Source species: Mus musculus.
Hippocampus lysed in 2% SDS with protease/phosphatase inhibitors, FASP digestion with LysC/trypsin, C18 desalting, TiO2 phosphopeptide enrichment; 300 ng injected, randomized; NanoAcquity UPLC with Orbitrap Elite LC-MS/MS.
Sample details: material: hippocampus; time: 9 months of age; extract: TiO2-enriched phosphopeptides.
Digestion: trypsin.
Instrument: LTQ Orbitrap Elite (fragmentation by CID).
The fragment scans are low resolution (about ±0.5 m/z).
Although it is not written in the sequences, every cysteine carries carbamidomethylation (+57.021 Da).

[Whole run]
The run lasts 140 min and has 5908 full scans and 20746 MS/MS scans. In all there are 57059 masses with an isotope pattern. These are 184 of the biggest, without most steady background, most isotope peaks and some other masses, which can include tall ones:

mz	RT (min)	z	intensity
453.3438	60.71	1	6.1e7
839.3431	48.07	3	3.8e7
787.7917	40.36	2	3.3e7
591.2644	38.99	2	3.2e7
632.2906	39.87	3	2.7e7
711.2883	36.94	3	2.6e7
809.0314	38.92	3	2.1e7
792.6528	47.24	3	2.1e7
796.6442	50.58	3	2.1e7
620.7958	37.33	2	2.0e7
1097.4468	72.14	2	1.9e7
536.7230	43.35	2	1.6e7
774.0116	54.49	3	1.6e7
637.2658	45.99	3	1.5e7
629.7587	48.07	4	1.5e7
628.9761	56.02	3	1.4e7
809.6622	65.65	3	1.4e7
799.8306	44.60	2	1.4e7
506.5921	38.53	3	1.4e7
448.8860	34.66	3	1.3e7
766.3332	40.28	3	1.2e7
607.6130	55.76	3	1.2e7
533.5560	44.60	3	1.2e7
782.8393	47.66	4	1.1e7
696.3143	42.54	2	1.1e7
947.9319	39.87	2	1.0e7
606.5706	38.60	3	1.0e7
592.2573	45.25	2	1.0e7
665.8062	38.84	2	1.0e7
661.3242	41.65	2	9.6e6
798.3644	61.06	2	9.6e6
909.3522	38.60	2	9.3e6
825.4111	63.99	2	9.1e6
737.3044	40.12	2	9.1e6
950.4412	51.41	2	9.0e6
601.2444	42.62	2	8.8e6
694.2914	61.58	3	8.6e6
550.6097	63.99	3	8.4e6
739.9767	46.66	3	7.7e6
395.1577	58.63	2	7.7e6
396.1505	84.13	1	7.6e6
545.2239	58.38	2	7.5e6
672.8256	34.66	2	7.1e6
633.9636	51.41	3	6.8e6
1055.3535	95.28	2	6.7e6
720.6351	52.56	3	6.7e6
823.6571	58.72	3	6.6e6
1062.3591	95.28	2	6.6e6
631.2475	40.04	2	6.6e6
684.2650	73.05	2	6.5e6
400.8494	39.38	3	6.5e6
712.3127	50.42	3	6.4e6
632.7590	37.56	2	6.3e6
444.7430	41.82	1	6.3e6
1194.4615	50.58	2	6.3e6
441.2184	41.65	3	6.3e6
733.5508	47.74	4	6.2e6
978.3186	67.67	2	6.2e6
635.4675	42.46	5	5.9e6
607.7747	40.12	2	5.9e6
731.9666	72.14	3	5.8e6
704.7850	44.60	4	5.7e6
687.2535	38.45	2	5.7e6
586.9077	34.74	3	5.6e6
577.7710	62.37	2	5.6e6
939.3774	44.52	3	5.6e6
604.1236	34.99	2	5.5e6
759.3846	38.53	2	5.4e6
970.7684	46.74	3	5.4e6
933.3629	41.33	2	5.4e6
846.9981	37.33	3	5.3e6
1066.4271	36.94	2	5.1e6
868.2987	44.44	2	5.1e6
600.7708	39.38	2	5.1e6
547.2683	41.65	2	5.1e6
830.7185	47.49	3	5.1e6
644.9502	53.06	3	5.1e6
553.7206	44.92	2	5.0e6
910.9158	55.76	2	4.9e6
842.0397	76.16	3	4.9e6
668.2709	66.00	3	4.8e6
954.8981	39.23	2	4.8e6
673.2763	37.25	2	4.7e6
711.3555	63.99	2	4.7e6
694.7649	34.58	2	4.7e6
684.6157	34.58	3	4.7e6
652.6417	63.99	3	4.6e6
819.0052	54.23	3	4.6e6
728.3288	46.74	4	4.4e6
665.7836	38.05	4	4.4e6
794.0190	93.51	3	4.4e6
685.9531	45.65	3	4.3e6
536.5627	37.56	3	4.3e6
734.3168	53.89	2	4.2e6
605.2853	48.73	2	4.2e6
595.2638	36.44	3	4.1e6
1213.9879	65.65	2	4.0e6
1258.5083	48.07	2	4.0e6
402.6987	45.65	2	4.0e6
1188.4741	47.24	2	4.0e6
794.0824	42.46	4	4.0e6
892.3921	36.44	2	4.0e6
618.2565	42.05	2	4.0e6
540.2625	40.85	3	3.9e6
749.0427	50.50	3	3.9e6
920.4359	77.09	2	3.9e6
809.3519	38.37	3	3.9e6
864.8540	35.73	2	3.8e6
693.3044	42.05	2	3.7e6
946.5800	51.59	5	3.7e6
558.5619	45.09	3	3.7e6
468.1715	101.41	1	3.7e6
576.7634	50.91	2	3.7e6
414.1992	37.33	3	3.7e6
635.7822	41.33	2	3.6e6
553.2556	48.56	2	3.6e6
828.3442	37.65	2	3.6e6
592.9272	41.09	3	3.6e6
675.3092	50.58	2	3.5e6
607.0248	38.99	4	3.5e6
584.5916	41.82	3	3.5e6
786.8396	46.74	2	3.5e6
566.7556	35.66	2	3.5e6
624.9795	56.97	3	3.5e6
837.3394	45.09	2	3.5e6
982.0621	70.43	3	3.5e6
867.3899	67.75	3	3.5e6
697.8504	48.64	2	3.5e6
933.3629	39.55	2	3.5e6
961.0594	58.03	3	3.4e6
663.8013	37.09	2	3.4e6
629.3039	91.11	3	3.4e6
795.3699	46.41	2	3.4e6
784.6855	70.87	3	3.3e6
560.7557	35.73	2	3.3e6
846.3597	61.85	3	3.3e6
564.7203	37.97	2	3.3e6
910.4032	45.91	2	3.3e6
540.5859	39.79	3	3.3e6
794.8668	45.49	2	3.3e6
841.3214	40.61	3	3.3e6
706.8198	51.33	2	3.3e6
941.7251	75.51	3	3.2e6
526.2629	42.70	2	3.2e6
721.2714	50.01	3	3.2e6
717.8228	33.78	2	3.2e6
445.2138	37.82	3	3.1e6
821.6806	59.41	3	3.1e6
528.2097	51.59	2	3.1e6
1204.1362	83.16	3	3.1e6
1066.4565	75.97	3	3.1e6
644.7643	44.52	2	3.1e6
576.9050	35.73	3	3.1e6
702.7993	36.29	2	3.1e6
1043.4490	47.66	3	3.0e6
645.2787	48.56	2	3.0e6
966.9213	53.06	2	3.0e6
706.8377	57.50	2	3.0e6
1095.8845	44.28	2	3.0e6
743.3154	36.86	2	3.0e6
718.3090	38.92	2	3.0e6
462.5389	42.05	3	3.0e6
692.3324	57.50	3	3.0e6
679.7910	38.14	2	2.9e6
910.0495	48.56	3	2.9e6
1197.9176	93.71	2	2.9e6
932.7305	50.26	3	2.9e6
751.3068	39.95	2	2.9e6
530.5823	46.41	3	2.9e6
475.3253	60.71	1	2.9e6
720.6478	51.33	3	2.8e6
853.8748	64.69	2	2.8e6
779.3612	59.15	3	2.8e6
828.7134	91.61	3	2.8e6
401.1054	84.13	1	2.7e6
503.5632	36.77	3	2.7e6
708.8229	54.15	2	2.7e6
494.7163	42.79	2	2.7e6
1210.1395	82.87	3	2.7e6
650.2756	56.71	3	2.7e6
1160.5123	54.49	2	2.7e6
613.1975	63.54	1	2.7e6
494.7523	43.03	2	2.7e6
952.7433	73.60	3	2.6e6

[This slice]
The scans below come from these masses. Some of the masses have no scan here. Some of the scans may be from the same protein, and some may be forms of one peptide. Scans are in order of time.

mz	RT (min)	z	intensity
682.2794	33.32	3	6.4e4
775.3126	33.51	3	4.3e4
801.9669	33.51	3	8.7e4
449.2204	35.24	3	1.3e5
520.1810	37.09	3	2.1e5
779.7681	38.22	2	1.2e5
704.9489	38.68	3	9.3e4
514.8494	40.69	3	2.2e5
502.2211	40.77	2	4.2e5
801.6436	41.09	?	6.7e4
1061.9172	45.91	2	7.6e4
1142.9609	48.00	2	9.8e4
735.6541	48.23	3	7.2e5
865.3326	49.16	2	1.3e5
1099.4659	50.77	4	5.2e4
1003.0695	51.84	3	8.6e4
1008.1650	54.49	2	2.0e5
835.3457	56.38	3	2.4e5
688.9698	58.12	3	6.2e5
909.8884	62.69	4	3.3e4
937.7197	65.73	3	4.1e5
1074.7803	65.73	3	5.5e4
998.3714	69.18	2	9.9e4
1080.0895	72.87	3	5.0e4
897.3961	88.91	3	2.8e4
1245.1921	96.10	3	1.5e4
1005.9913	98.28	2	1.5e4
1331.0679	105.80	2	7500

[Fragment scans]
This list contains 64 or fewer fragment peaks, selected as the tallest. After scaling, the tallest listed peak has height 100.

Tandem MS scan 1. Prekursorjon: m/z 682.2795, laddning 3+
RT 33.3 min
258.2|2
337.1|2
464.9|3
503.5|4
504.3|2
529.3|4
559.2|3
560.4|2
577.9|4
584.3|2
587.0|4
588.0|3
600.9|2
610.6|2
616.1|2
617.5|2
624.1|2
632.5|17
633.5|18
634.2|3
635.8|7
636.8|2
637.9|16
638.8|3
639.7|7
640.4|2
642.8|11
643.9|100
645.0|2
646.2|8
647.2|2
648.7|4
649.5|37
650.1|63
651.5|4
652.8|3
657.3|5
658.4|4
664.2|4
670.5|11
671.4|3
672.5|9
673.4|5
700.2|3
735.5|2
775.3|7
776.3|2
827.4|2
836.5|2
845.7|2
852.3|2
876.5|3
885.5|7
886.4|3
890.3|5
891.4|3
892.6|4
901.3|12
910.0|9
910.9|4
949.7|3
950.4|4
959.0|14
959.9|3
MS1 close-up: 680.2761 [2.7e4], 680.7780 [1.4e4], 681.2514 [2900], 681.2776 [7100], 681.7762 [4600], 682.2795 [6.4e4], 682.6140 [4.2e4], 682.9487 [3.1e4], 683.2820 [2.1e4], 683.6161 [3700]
Ion assignments: no assignments
Match: unknown

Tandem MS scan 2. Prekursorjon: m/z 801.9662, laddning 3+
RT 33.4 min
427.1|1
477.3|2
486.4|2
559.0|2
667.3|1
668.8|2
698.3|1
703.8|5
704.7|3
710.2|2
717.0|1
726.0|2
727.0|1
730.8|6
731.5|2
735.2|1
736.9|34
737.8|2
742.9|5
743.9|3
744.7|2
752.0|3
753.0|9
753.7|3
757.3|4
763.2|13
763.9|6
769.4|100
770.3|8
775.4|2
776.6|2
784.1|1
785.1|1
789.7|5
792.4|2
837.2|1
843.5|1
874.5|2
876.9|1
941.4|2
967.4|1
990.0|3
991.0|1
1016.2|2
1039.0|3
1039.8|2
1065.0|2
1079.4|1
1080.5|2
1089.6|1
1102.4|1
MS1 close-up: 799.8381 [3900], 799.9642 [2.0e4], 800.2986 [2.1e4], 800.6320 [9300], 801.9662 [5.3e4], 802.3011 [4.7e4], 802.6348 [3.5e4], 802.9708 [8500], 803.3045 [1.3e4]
Ion assignments:
1039.0: y17++
757.3: y7-H3PO4
789.7: y13-H3PO4++
990.0: y17-H3PO4++
1016.2: b18-H3PO4++
1080.5: b19-H3PO4++
769.4: parent-H3PO4+++
Match: AKKPESSKDS(ph)S(ph)EDES(ph)GPEEK
Chance of being right: 0.30
Runners-up: AKKPES(ph)SKDS(ph)SEDES(ph)GPEEK [0.15]; AKKPES(ph)SKDSS(ph)EDES(ph)GPEEK [0.15]; AKKPESS(ph)KDS(ph)SEDES(ph)GPEEK [0.15]
The doubt is over which residue is modified.

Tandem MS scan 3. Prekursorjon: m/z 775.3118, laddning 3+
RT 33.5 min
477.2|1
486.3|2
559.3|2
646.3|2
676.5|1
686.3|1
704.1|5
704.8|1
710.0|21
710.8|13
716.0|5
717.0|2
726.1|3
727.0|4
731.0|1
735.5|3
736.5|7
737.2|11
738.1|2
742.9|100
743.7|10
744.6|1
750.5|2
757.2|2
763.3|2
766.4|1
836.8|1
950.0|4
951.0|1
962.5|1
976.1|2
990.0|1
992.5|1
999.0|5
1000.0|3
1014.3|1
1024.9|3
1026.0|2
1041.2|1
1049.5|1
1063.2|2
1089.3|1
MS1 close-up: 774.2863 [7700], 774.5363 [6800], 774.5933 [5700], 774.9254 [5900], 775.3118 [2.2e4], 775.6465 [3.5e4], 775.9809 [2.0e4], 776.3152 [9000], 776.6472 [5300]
Ion assignments:
999.0: y17++
735.5: b13++
1024.9: b18++
757.2: y7-H3PO4
710.0: y13-H3PO4++
950.0: y17-H3PO4++
976.1: b18-H3PO4++
742.9: parent-H3PO4+++
Match: AKKPES(ph)SKDSSEDES(ph)GPEEK
Chance of being right: 0.20
Runners-up: AKKPESS(ph)KDSSEDES(ph)GPEEK [0.15]; AKKPESSKDSS(ph)EDES(ph)GPEEK [0.15]; AKKPESSKDS(ph)SEDES(ph)GPEEK [0.15]
The doubt is over which residue is modified.

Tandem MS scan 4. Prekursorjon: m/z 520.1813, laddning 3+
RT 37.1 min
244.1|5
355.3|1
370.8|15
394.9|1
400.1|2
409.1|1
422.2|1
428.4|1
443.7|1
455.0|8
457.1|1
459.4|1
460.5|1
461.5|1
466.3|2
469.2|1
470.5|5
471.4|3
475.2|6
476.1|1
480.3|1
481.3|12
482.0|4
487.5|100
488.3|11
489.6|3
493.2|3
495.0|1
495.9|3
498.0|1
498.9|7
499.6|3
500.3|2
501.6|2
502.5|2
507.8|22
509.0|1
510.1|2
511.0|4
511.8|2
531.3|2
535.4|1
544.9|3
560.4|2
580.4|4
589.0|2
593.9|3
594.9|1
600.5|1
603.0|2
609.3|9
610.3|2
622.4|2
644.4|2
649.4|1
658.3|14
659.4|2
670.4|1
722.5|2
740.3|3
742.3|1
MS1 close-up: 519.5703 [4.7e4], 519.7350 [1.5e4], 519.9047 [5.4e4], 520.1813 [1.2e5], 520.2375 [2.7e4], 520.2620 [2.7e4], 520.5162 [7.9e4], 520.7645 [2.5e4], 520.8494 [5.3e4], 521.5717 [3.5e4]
Ion assignments:
244.1: y2
580.4: y9++
400.1: b3
593.9: b9++
658.3: b10++
531.3: y9-H3PO4++
544.9: b9-H3PO4++
609.3: b10-H3PO4++
487.5: parent-H3PO4+++
Match: M(ox)HDS(ph)HLS(ph)SDEPK
Chance of being right: 0.65
Runners-up: M(ox)HDS(ph)HLSS(ph)DEPK [0.30]
The doubt is over which residue is modified.

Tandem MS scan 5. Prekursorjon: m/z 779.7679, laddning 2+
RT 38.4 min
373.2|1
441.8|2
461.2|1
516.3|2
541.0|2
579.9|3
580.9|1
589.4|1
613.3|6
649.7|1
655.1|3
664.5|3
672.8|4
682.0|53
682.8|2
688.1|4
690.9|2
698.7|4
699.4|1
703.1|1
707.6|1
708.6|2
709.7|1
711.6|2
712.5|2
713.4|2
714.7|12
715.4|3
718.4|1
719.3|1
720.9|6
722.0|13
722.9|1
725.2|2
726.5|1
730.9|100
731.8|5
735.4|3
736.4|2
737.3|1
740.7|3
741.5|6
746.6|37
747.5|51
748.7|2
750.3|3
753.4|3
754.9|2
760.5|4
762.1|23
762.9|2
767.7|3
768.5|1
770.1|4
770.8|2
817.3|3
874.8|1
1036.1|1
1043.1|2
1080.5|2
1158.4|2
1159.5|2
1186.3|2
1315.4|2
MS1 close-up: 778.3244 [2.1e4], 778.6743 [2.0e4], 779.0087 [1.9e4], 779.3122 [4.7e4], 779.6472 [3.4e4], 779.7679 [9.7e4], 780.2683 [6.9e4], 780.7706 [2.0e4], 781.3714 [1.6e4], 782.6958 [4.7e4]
Ion assignments:
655.1: y5
817.3: b6
1315.4: b10
719.3: b6-H3PO4
1158.4: a9
730.9: parent-H3PO4++
770.8: parent-H2O++
Match: M(ox)HDS(ph)HLSS(ph)DEPK
Chance of being right: 0.55
Runners-up: M(ox)HDSHLS(ph)S(ph)DEPK [0.20]; M(ox)HDS(ph)HLS(ph)SDEPK [0.15]
The doubt is over which residue is modified.

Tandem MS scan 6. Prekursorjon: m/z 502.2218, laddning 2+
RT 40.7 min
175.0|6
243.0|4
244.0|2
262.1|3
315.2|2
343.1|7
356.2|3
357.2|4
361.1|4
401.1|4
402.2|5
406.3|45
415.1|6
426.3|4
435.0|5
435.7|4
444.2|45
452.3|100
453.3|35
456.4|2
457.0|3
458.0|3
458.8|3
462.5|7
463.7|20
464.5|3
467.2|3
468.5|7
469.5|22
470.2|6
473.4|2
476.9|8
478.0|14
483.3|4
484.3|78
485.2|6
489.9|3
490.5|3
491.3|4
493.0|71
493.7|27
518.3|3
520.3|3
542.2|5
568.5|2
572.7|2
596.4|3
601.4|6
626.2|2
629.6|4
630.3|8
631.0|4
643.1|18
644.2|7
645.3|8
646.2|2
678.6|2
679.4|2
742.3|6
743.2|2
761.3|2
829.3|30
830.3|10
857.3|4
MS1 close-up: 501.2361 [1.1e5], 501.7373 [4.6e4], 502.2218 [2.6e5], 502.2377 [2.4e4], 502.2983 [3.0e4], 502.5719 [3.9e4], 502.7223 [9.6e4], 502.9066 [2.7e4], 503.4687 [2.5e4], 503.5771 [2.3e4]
Ion assignments:
542.2: y4
643.1: y5
829.3: y7
175.0: b2
361.1: b4
857.3: b8
357.2: y3-H2O
444.2: y4-H3PO4
626.2: y5-NH3
406.3: y7-H2O++
343.1: b4-H2O
493.0: parent-H2O++
644.2: y5 isotope
830.3: y7 isotope
Match: SSSVTS(ph)IDK
Chance of being right: 0.85
Runners-up: SSSVT(ph)SIDK [0.10]
The doubt is over which residue is modified.

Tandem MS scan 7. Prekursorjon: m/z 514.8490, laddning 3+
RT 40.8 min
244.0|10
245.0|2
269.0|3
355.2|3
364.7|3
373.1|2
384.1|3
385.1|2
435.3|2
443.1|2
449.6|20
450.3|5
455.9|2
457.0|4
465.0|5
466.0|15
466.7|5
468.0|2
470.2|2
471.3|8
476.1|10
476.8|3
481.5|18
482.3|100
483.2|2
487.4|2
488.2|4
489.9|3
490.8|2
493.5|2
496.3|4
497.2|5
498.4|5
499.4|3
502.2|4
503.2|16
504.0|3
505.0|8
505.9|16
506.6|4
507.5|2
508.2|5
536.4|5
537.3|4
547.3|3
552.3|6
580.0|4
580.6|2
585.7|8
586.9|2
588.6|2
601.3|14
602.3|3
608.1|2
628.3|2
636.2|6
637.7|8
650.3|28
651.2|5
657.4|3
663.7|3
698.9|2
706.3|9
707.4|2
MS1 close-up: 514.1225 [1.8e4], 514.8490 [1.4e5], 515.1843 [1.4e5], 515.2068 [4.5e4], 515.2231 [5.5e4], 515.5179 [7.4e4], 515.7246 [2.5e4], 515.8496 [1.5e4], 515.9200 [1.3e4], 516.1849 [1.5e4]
Ion assignments:
244.0: y2
488.2: y4
637.7: y10++
706.3: y11++
384.1: b3
585.7: b9++
601.3: b10-H3PO4++
482.3: parent-H3PO4+++
Match: MHDSHLS(ph)S(ph)DEPK
Chance of being right: 0.70
Runners-up: MHDS(ph)HLS(ph)SDEPK [0.20]; MHDS(ph)HLSS(ph)DEPK [0.05]
The doubt is over which residue is modified.

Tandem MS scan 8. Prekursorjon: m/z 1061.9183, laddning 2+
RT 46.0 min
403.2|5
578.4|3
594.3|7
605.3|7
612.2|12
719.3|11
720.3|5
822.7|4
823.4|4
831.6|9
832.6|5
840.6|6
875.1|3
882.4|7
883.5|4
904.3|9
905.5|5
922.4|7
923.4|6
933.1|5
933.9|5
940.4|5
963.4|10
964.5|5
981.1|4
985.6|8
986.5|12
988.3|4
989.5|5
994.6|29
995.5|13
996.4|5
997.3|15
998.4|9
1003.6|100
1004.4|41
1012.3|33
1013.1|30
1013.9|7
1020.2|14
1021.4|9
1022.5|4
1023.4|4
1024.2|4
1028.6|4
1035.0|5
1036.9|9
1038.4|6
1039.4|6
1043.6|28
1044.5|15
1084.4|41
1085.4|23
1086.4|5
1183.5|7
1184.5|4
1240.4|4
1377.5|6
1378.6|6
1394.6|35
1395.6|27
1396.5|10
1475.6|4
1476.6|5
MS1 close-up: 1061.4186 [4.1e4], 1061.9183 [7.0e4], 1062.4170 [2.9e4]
Ion assignments:
403.2: y4
605.3: y6
719.3: y7
882.4: y8
997.3: y9
1084.4: y10
1183.5: y11
1394.6: y13
933.1: y17++
1038.4: b10
1240.4: b12
1377.5: y13-NH3
922.4: b9-NH3
940.4: b10-H3PO4
1020.2: b10-H2O
1012.3: parent-H3PO4++
720.3: y7 isotope
883.5: y8 isotope
998.4: y9 isotope
1085.4: y10 isotope
1184.5: y11 isotope
1378.6: y13-NH3 isotope
1395.6: y13 isotope
Match: EGAS(ph)SSEPNVSDYNSDNAAK picked at isotope +1
Chance of being right: 0.90

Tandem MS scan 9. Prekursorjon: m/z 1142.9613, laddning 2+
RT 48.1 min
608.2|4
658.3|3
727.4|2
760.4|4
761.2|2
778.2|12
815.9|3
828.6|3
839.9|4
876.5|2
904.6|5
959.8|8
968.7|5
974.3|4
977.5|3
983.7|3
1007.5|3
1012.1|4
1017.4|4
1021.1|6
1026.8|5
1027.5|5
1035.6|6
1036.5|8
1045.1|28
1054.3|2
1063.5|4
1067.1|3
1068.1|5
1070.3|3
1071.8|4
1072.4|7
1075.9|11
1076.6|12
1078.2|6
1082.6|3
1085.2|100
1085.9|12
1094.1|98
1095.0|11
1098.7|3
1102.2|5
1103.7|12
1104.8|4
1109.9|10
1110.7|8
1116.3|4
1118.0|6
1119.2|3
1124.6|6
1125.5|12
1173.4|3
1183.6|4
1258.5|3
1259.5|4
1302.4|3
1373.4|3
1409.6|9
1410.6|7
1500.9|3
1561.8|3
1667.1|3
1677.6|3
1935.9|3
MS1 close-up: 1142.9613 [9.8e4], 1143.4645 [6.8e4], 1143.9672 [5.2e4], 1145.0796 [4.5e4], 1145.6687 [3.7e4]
Ion assignments:
658.3: y8
1183.6: y13
1409.6: y15
1677.6: y17
1017.4: y21++
608.2: b6
876.5: b8
1173.4: b11
1302.4: b12
1373.4: b13
727.4: y9-H3PO4
1935.9: y21-H3PO4
778.2: b8-H3PO4
1021.1: b22-H3PO4++
1094.1: parent-H3PO4++
1410.6: y15 isotope
Match: NHPGSDTS(ph)PEAEASS(ph)GGGGVALK
Chance of being right: 0.60
Runners-up: NHPGSDTS(ph)PEAEAS(ph)SGGGGVALK [0.30]
The doubt is over which residue is modified.

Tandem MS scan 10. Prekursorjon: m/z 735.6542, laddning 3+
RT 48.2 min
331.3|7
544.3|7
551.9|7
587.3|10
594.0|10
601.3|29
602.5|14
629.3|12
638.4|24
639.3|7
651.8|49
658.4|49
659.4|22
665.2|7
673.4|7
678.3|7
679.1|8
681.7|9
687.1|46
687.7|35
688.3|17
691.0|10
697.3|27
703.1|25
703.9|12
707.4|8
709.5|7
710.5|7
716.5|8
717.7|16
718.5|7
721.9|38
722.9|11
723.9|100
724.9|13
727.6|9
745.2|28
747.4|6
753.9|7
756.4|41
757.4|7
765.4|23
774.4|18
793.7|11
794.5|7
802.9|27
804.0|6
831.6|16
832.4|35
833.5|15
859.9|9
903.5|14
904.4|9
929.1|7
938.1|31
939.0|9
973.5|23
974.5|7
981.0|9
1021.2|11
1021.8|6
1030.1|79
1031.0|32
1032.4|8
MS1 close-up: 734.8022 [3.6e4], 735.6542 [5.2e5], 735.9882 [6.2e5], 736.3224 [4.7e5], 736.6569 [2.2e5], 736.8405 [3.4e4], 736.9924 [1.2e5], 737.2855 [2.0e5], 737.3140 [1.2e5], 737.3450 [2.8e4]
Ion assignments:
331.3: y3
544.3: y6
601.3: y7
658.4: y8
832.4: y10
903.5: y11
1032.4: y12
551.9: b10++
587.3: b11++
651.8: b12++
687.1: b13++
774.4: b15++
802.9: b16++
831.6: b17++
859.9: b18++
938.1: b20++
973.5: b21++
1030.1: b22++
638.4: b13-H3PO4++
678.3: b13-H2O++
681.7: b14-H3PO4++
721.9: b14-H2O++
765.4: b15-H2O++
753.9: b16-H3PO4++
981.0: b22-H3PO4++
703.1: parent-H3PO4+++
602.5: y7 isotope
659.4: y8 isotope
833.5: y10 isotope
904.4: y11 isotope
Match: NHPGSDTS(ph)PEAEASSGGGGVALK
Chance of being right: 0.80
Runners-up: NHPGS(ph)DTSPEAEASSGGGGVALK [0.15]
The doubt is over which residue is modified.

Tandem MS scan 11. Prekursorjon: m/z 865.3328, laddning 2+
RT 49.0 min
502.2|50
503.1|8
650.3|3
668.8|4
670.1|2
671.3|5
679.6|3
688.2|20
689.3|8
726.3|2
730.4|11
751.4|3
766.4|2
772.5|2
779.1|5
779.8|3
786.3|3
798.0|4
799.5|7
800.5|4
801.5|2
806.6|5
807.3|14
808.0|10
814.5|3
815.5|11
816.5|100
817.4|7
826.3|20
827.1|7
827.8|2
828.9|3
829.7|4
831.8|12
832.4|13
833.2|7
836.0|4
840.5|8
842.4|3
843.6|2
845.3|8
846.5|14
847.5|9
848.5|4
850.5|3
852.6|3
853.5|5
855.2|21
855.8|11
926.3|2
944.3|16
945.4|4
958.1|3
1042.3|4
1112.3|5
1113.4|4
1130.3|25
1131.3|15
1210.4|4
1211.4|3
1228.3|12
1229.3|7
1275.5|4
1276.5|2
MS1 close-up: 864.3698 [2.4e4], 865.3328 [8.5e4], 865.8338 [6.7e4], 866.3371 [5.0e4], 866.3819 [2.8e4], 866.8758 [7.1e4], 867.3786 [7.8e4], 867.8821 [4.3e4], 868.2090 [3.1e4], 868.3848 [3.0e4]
Ion assignments:
502.2: y4
688.2: y5
1275.5: y10
1042.3: b9
1228.3: b10
671.3: y5-NH3
926.3: y7-H2O
730.4: y12-H3PO4++
1130.3: b10-H3PO4
1210.4: b10-H2O
944.3: b9-H3PO4 or y7
816.5: parent-H3PO4++
503.1: y4 isotope
689.3: y5 isotope
1131.3: b10-H3PO4 isotope
1229.3: b10 isotope
1276.5: y10 isotope
Match: TAS(ph)DSDEQQWPEEK
Chance of being right: 0.75
Runners-up: TASDS(ph)DEQQWPEEK [0.25]
The doubt is over which residue is modified.

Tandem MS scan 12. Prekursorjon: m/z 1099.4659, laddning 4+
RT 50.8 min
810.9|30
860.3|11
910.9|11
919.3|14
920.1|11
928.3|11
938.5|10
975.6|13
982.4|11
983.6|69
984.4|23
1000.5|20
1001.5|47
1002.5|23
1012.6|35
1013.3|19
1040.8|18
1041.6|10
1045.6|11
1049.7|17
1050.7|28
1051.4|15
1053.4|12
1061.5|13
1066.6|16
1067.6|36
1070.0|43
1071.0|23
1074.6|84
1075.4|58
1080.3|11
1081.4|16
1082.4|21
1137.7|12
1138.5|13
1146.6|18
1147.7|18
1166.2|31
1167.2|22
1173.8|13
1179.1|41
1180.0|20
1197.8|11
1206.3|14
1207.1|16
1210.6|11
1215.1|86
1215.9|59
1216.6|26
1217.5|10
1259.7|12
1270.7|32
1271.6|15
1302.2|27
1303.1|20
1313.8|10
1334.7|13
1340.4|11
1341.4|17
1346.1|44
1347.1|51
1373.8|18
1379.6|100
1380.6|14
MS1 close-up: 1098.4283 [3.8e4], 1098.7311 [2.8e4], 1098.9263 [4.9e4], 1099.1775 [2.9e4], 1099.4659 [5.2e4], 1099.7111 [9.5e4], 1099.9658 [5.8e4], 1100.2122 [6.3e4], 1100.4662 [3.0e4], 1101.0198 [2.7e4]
Ion assignments:
1215.1: y22++
1179.1: y31+++
1346.1: y35+++
860.3: b7
983.6: b16++
1146.6: b19++ or y30+++
1166.2: y22-H3PO4++ or y21++
1074.6: parent-H3PO4++++
Match: MQVDQEEPHTEEQQQQPQTPAENKAESEEMETS(ph)QAGSK picked at isotope +1
Chance of being right: 0.15
Runners-up: MQVDQEEPHTEEQQQQPQT(ph)PAENKAESEEMETSQAGSK picked at isotope +1 [0.15]; MQVDQEEPHTEEQQQQPQTPAENKAESEEMETSQAGS(ph)K picked at isotope +1 [0.15]; MQVDQEEPHTEEQQQQPQTPAENKAES(ph)EEMETSQAGSK picked at isotope +1 [0.05]
The doubt is over which residue is modified.

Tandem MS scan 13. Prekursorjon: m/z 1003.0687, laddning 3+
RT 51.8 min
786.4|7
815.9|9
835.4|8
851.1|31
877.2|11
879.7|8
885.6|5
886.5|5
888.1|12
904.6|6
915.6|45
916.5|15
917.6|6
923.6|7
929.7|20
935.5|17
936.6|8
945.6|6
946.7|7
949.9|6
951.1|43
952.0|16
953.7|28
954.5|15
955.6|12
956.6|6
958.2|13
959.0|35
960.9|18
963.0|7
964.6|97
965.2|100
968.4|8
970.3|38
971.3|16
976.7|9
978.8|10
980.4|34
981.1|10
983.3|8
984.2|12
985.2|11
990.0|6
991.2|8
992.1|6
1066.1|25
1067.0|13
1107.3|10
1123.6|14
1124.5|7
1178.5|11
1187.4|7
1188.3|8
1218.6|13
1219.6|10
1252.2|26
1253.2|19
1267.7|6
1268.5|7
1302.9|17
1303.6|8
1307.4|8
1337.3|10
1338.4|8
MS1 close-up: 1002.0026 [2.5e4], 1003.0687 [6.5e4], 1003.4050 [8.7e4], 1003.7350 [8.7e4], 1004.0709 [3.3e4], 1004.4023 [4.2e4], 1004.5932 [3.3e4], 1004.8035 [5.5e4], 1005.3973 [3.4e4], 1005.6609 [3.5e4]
Ion assignments:
877.2: y7
1107.3: y9
1307.4: y11
990.0: y17++
1267.7: y22++
851.1: b15++
915.6: b16++
951.1: b17++
1066.1: b19++
1123.6: b20++
1252.2: b22++
1302.9: b23++
1337.3: b24-H3PO4++
1178.5: y10 or b21-H2O++
970.3: parent-H3PO4+++
Match: SEEKPETVEEEDRAAEATEDQETS(ph)MS
Chance of being right: 0.55
Runners-up: SEEKPETVEEEDRAAEATEDQETSMS(ph) [0.20]; SEEKPETVEEEDRAAEATEDQET(ph)SMS [0.15]
The doubt is over which residue is modified.

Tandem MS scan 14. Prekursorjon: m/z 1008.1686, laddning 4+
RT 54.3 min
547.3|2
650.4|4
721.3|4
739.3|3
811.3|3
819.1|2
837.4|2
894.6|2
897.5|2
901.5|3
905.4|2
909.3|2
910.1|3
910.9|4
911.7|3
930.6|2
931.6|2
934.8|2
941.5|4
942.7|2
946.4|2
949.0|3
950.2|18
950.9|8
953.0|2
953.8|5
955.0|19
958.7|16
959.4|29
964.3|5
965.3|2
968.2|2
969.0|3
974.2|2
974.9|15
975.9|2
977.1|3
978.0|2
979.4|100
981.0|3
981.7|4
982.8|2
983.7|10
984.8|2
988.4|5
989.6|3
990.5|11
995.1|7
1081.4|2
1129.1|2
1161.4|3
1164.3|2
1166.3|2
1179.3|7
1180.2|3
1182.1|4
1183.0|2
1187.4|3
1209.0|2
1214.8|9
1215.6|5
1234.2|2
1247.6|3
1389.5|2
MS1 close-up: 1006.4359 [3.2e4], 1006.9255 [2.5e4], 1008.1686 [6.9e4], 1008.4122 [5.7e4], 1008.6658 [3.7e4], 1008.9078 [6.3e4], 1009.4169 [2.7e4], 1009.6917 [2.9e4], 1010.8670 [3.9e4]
Ion assignments: no assignments
Match: unidentified

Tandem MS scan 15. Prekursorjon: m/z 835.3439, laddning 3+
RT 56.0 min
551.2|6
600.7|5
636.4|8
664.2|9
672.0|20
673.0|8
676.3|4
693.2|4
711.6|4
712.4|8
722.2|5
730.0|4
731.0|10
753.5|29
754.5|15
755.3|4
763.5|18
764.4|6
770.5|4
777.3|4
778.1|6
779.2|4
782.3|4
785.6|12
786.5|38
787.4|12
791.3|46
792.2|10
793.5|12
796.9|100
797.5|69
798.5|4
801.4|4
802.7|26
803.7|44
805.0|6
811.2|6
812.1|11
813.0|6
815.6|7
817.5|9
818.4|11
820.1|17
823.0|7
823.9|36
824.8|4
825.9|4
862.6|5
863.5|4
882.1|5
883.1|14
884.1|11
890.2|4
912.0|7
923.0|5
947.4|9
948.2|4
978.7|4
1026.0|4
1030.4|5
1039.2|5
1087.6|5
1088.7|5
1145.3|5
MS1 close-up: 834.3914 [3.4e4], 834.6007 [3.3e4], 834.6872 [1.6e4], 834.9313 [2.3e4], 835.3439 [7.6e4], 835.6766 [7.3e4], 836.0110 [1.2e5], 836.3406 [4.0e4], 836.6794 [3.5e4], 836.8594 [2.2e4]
Ion assignments:
551.2: y4
664.2: y5
636.4: y11++
672.0: y12++
753.5: y13++
883.1: y15++
947.4: y16++
1087.6: y18++
722.2: b6-H2O
712.4: b12-H2O++
763.5: y6 or y19+++
Match: ESNS(ph)NQCVYAAHNSVVIDECK
Chance of being right: 0.65
Runners-up: ES(ph)NSNQCVYAAHNSVVIDECK [0.30]
The doubt is over which residue is modified.

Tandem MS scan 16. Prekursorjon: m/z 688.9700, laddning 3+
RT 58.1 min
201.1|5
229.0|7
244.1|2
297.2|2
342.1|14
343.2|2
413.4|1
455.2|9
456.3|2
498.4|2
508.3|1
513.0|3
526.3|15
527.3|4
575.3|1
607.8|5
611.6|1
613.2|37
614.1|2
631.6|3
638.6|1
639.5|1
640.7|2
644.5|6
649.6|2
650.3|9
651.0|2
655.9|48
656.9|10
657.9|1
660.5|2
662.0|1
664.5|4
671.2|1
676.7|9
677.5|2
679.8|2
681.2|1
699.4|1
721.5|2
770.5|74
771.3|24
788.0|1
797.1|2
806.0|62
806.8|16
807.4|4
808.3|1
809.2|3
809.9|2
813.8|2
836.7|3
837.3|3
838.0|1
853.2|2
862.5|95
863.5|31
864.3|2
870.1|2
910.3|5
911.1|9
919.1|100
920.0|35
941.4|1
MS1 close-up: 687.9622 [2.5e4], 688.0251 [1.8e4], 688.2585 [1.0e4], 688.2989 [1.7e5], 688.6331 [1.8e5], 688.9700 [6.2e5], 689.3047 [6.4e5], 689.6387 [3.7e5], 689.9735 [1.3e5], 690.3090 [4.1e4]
Ion assignments:
770.5: y14++
806.0: y15++
862.5: y16++
919.1: y17++
613.2: y17+++
229.0: b2
342.1: b3
455.2: b4
526.3: b5
911.1: b18-H3PO4++
201.1: a2
498.4: a5
676.7: b12++ or b13-H3PO4++
655.9: parent-H3PO4+++
456.3: b4 isotope
527.3: b5 isotope
Match: DIILAPESCEGS(ph)PSSAHSK
Chance of being right: 0.60
Runners-up: DIILAPESCEGSPSSAHS(ph)K [0.10]; DIILAPESCEGSPSS(ph)AHSK [0.10]; DIILAPESCEGSPS(ph)SAHSK [0.10]
The doubt is over which residue is modified.

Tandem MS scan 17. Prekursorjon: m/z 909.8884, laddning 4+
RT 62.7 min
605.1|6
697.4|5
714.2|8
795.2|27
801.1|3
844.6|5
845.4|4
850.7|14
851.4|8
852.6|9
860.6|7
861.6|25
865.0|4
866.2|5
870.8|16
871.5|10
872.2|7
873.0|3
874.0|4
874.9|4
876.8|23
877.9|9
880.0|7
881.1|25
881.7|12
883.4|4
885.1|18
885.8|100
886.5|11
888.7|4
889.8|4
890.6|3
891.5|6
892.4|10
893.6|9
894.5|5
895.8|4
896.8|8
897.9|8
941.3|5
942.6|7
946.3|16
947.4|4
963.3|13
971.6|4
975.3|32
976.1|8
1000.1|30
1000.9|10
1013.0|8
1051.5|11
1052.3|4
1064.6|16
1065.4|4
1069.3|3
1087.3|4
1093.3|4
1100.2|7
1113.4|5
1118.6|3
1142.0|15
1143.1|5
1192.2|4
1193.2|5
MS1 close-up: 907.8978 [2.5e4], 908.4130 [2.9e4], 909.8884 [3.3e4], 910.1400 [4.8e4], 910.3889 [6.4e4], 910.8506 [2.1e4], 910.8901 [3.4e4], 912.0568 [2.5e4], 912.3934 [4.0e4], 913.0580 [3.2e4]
Ion assignments:
971.6: y18++
1000.1: y19++
1064.6: y20++
1192.2: y23++
795.2: y23+++
946.3: y28+++
975.3: y29+++
1013.0: y30+++
714.2: b7
1051.5: y10-H2O or y31+++
885.8: parent-H3PO4++++
Match: GQNGEDLSTGGAS(ph)PSAEGEPMSESLVQPGHDSEATK
Chance of being right: 0.85
Runners-up: GQNGEDLSTGGASPS(ph)AEGEPMSESLVQPGHDSEATK [0.05]; GQNGEDLS(ph)TGGASPSAEGEPMSESLVQPGHDSEATK [0.05]
The doubt is over which residue is modified.

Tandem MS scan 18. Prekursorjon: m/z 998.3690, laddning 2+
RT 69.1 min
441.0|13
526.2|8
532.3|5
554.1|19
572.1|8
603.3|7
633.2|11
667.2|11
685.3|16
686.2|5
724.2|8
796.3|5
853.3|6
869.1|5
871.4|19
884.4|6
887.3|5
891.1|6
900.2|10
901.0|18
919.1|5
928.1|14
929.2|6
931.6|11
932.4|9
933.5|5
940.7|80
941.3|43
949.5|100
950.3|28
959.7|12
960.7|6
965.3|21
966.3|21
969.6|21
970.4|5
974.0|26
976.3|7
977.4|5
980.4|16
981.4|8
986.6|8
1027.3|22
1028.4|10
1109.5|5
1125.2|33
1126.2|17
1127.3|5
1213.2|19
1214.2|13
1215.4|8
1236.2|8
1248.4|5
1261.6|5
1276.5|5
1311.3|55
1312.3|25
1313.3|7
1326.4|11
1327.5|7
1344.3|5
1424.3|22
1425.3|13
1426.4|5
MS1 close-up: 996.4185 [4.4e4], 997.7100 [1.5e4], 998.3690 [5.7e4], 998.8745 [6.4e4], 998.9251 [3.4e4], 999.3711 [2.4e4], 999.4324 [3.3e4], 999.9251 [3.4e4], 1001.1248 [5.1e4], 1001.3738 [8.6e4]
Ion assignments:
901.0: y7
1125.2: y9
1311.3: y11
1424.3: y12
572.1: b5
685.3: b6
871.4: b8
928.1: b9
1027.3: y9-H3PO4
1236.2: y10-H2O
1213.2: y11-H3PO4
1326.4: y12-H3PO4
441.0: b4-H2O
554.1: b5-H2O
667.2: b6-H2O
724.2: b7-H2O
853.3: b8-H2O
949.5: parent-H3PO4++
686.2: b6 isotope
929.2: b9 isotope
1028.4: y9-H3PO4 isotope
1126.2: y9 isotope
1214.2: y11-H3PO4 isotope
1312.3: y11 isotope
1327.5: y12-H3PO4 isotope
1425.3: y12 isotope
Match: EVDDILGEGS(ph)DDS(ph)DIEK
Chance of being right: 0.90

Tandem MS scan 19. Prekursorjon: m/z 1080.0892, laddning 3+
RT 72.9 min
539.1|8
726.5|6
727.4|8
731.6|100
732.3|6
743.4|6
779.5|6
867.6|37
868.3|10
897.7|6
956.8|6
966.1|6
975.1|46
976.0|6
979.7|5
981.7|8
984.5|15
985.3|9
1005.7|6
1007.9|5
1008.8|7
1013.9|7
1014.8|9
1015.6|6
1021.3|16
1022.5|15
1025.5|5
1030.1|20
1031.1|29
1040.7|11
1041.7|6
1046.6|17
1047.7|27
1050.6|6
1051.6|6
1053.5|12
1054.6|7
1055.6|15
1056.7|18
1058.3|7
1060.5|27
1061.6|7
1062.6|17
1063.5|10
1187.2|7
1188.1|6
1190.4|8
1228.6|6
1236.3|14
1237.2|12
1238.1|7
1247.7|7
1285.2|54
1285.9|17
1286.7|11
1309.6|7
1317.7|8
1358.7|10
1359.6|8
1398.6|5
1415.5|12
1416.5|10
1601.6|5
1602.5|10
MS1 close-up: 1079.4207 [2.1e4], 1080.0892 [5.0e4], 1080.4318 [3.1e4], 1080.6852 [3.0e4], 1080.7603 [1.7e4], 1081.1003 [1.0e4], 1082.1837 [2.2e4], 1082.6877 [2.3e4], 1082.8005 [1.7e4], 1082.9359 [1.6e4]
Ion assignments:
743.4: y7
1014.8: y18++
1285.2: y23++
1358.7: y24++
1190.4: b20++
1228.6: y11-H2O
1415.5: y13-NH3
966.1: y18-H3PO4++
1309.6: y24-H3PO4++
1236.3: y23-H3PO4++ or y22++
1416.5: y13-NH3 isotope
Match: MNEFFPVDDNNEGT(ph)DADMKEDSEGPEPK picked at isotope +1
Chance of being right: 0.40
Runners-up: MNEFFPVDDNNEGTDADMKEDS(ph)EGPEPK picked at isotope +1 [0.30]; MN(deam)EFFPVDDNNEGT(ph)DADMKEDSEGPEPK [0.10]; MNEFFPVDDN(deam)NEGT(ph)DADMKEDSEGPEPK [0.05]

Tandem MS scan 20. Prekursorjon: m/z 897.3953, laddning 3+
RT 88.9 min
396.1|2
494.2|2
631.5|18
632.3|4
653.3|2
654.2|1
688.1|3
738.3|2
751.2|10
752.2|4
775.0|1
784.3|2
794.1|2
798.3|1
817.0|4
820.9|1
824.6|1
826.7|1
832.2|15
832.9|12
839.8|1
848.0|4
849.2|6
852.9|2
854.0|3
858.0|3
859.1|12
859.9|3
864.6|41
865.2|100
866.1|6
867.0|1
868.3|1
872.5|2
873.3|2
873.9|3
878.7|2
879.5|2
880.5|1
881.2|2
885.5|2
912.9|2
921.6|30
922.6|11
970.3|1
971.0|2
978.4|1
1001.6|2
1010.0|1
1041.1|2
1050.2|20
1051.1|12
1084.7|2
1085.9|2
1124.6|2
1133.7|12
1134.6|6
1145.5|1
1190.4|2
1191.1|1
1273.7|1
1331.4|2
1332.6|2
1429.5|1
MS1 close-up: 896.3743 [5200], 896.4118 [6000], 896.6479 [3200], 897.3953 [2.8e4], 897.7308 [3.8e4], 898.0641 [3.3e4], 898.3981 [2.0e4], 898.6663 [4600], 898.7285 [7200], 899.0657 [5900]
Ion assignments:
631.5: y10++
688.1: y11++
921.6: y16++
1050.2: y18++
1133.7: y19++
849.2: b7
817.0: y21-H3PO4+++
832.2: b7-NH3
751.2: b7-H3PO4 or y6
865.2: parent-H3PO4+++
Match: SGS(ph)LS(ph)PCPPGDTLPWNLPLHEQK
Chance of being right: 0.55
Runners-up: S(ph)GSLS(ph)PCPPGDTLPWNLPLHEQK [0.40]
The doubt is over which residue is modified.

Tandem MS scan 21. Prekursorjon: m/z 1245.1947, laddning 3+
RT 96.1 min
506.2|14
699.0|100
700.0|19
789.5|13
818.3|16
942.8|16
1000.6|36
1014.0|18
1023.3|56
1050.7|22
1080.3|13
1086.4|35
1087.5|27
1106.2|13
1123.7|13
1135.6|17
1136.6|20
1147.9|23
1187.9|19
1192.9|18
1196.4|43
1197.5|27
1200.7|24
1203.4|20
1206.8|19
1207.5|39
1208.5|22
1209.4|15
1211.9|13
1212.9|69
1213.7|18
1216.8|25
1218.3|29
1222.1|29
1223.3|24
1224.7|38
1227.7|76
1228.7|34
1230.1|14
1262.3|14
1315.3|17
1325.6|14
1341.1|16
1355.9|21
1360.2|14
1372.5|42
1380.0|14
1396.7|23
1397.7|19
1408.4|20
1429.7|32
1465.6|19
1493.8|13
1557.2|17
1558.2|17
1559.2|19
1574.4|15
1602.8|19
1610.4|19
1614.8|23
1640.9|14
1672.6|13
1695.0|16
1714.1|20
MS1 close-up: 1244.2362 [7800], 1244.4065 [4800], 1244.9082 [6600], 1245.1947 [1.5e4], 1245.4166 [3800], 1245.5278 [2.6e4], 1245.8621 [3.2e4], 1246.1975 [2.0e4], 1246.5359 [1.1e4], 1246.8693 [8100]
Ion assignments:
506.2: y4
1000.6: y9
1396.7: y13
699.0: y13++
789.5: y14++
942.8: y17++
1023.3: y18++
1372.5: y26++
1493.8: y28++
1106.2: b9
1262.3: b11
1050.7: b19++
1218.3: b22++
1558.2: b29++
1614.8: b30++
1227.7: y23-H2O++
1672.6: b16-NH3
1212.9: parent-H3PO4+++
1397.7: y13 isotope
Match: AEEEECENDGVGGSLLCSYGT(ph)PPDSPGNLLSFPR
Chance of being right: 0.40
Runners-up: AEEEECENDGVGGSLLCSY(ph)GTPPDSPGNLLSFPR [0.40]; AEEEECENDGVGGSLLCS(ph)YGTPPDSPGNLLSFPR [0.10]
The doubt is over which residue is modified.

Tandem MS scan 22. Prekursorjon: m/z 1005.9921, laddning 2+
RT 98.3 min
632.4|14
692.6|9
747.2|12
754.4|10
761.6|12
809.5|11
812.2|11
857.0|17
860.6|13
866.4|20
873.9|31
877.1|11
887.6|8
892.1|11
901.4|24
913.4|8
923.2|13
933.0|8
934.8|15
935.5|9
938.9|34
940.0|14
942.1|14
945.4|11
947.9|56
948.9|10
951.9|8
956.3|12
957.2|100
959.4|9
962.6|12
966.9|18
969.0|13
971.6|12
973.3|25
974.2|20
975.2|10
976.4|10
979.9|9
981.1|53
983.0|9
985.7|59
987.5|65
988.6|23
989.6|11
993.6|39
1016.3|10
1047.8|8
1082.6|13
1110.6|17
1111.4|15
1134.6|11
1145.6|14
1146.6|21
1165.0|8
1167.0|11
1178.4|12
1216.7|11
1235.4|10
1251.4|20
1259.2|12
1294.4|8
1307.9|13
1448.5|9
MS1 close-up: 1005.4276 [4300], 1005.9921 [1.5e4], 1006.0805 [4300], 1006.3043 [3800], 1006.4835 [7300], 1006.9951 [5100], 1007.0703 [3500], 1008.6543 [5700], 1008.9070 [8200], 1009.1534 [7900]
Ion assignments:
866.4: y8
887.6: b8
1145.6: b10
957.2: parent-H3PO4++
Match: AQALVQYLEEPLT(ph)QVAAS
Chance of being right: 0.45

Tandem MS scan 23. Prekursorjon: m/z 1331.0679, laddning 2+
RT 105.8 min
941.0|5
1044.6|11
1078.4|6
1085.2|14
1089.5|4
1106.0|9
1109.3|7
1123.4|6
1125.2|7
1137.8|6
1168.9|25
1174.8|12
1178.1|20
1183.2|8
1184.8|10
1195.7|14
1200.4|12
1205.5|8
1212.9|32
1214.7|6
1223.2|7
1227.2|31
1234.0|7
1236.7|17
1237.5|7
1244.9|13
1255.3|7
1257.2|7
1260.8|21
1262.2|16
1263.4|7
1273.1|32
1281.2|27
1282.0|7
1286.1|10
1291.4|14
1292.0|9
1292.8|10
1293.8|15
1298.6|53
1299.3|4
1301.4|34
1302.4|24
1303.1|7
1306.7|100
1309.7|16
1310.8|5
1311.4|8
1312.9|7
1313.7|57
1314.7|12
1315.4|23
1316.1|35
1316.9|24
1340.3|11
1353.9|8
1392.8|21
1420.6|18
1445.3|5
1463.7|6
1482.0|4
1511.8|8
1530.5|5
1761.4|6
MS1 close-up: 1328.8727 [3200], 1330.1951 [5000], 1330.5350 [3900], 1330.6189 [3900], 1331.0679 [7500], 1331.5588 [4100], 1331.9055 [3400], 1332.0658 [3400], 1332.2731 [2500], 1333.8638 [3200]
Ion assignments: no assignments
Match: unknown

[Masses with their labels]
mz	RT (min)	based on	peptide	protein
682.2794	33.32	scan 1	unknown	-
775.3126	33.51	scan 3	AKKPES(ph)SKDSSEDES(ph)GPEEK (only a guess)	Macrod2, if the peptide is right
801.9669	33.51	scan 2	AKKPESSKDS(ph)S(ph)EDES(ph)GPEEK (only a guess)	Macrod2, if the peptide is right
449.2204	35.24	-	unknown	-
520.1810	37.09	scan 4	M(ox)HDS(ph)HLS(ph)SDEPK (site uncertain)	Slc1a2
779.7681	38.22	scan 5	M(ox)HDS(ph)HLSS(ph)DEPK (site uncertain)	Slc1a2
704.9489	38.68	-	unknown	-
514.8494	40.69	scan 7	MHDSHLS(ph)S(ph)DEPK (site uncertain)	Slc1a2
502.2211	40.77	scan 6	SSSVTS(ph)IDK (site uncertain)	Stxbp5
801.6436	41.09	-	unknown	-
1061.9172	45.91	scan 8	EGAS(ph)SSEPNVSDYNSDNAAK picked at isotope +1	Dgkg
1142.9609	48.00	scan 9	NHPGSDTS(ph)PEAEASS(ph)GGGGVALK (site uncertain)	Slc7a8
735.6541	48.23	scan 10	NHPGSDTS(ph)PEAEASSGGGGVALK (site uncertain)	Slc7a8
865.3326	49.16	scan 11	TAS(ph)DSDEQQWPEEK (site uncertain)	Pds5b
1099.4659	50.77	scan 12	MQVDQEEPHTEEQQQQPQTPAENKAESEEMETS(ph)QAGSK picked at isotope +1 (only a guess)	Hspa4, if the peptide is right
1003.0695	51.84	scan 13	SEEKPETVEEEDRAAEATEDQETS(ph)MS (site uncertain)	Atcay
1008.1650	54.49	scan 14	unknown	-
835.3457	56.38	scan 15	ESNS(ph)NQCVYAAHNSVVIDECK (site uncertain)	Slc1a2
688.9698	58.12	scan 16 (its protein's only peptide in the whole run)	DIILAPESCEGS(ph)PSSAHSK (site uncertain)	Llgl1 (rests on one peptide)
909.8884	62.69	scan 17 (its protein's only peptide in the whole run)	GQNGEDLSTGGAS(ph)PSAEGEPMSESLVQPGHDSEATK (site uncertain)	Hexim1 (rests on one peptide)
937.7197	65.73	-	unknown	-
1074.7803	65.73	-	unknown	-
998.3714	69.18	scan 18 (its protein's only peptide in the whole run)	EVDDILGEGS(ph)DDS(ph)DIEK	Ctdp1 (rests on one peptide)
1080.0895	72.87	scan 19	MNEFFPVDDNNEGT(ph)DADMKEDSEGPEPK picked at isotope +1 (modification uncertain)	Macrod2
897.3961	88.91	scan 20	SGS(ph)LS(ph)PCPPGDTLPWNLPLHEQK (site uncertain)	Macf1
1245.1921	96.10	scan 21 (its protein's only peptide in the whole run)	AEEEECENDGVGGSLLCSYGT(ph)PPDSPGNLLSFPR (site uncertain)	Pip4k2b (rests on one peptide)
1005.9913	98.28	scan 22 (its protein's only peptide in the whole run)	AQALVQYLEEPLT(ph)QVAAS (only a guess)	Lamtor2, if the peptide is right (rests on one peptide)
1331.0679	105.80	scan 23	unknown	-

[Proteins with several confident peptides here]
- Scans 4, 5, 7 and 15: 2 peptides of Excitatory amino acid transporter 2 (Slc1a2, P43006). These scans cover residues 18-29 and 529-549 of its 572 residues.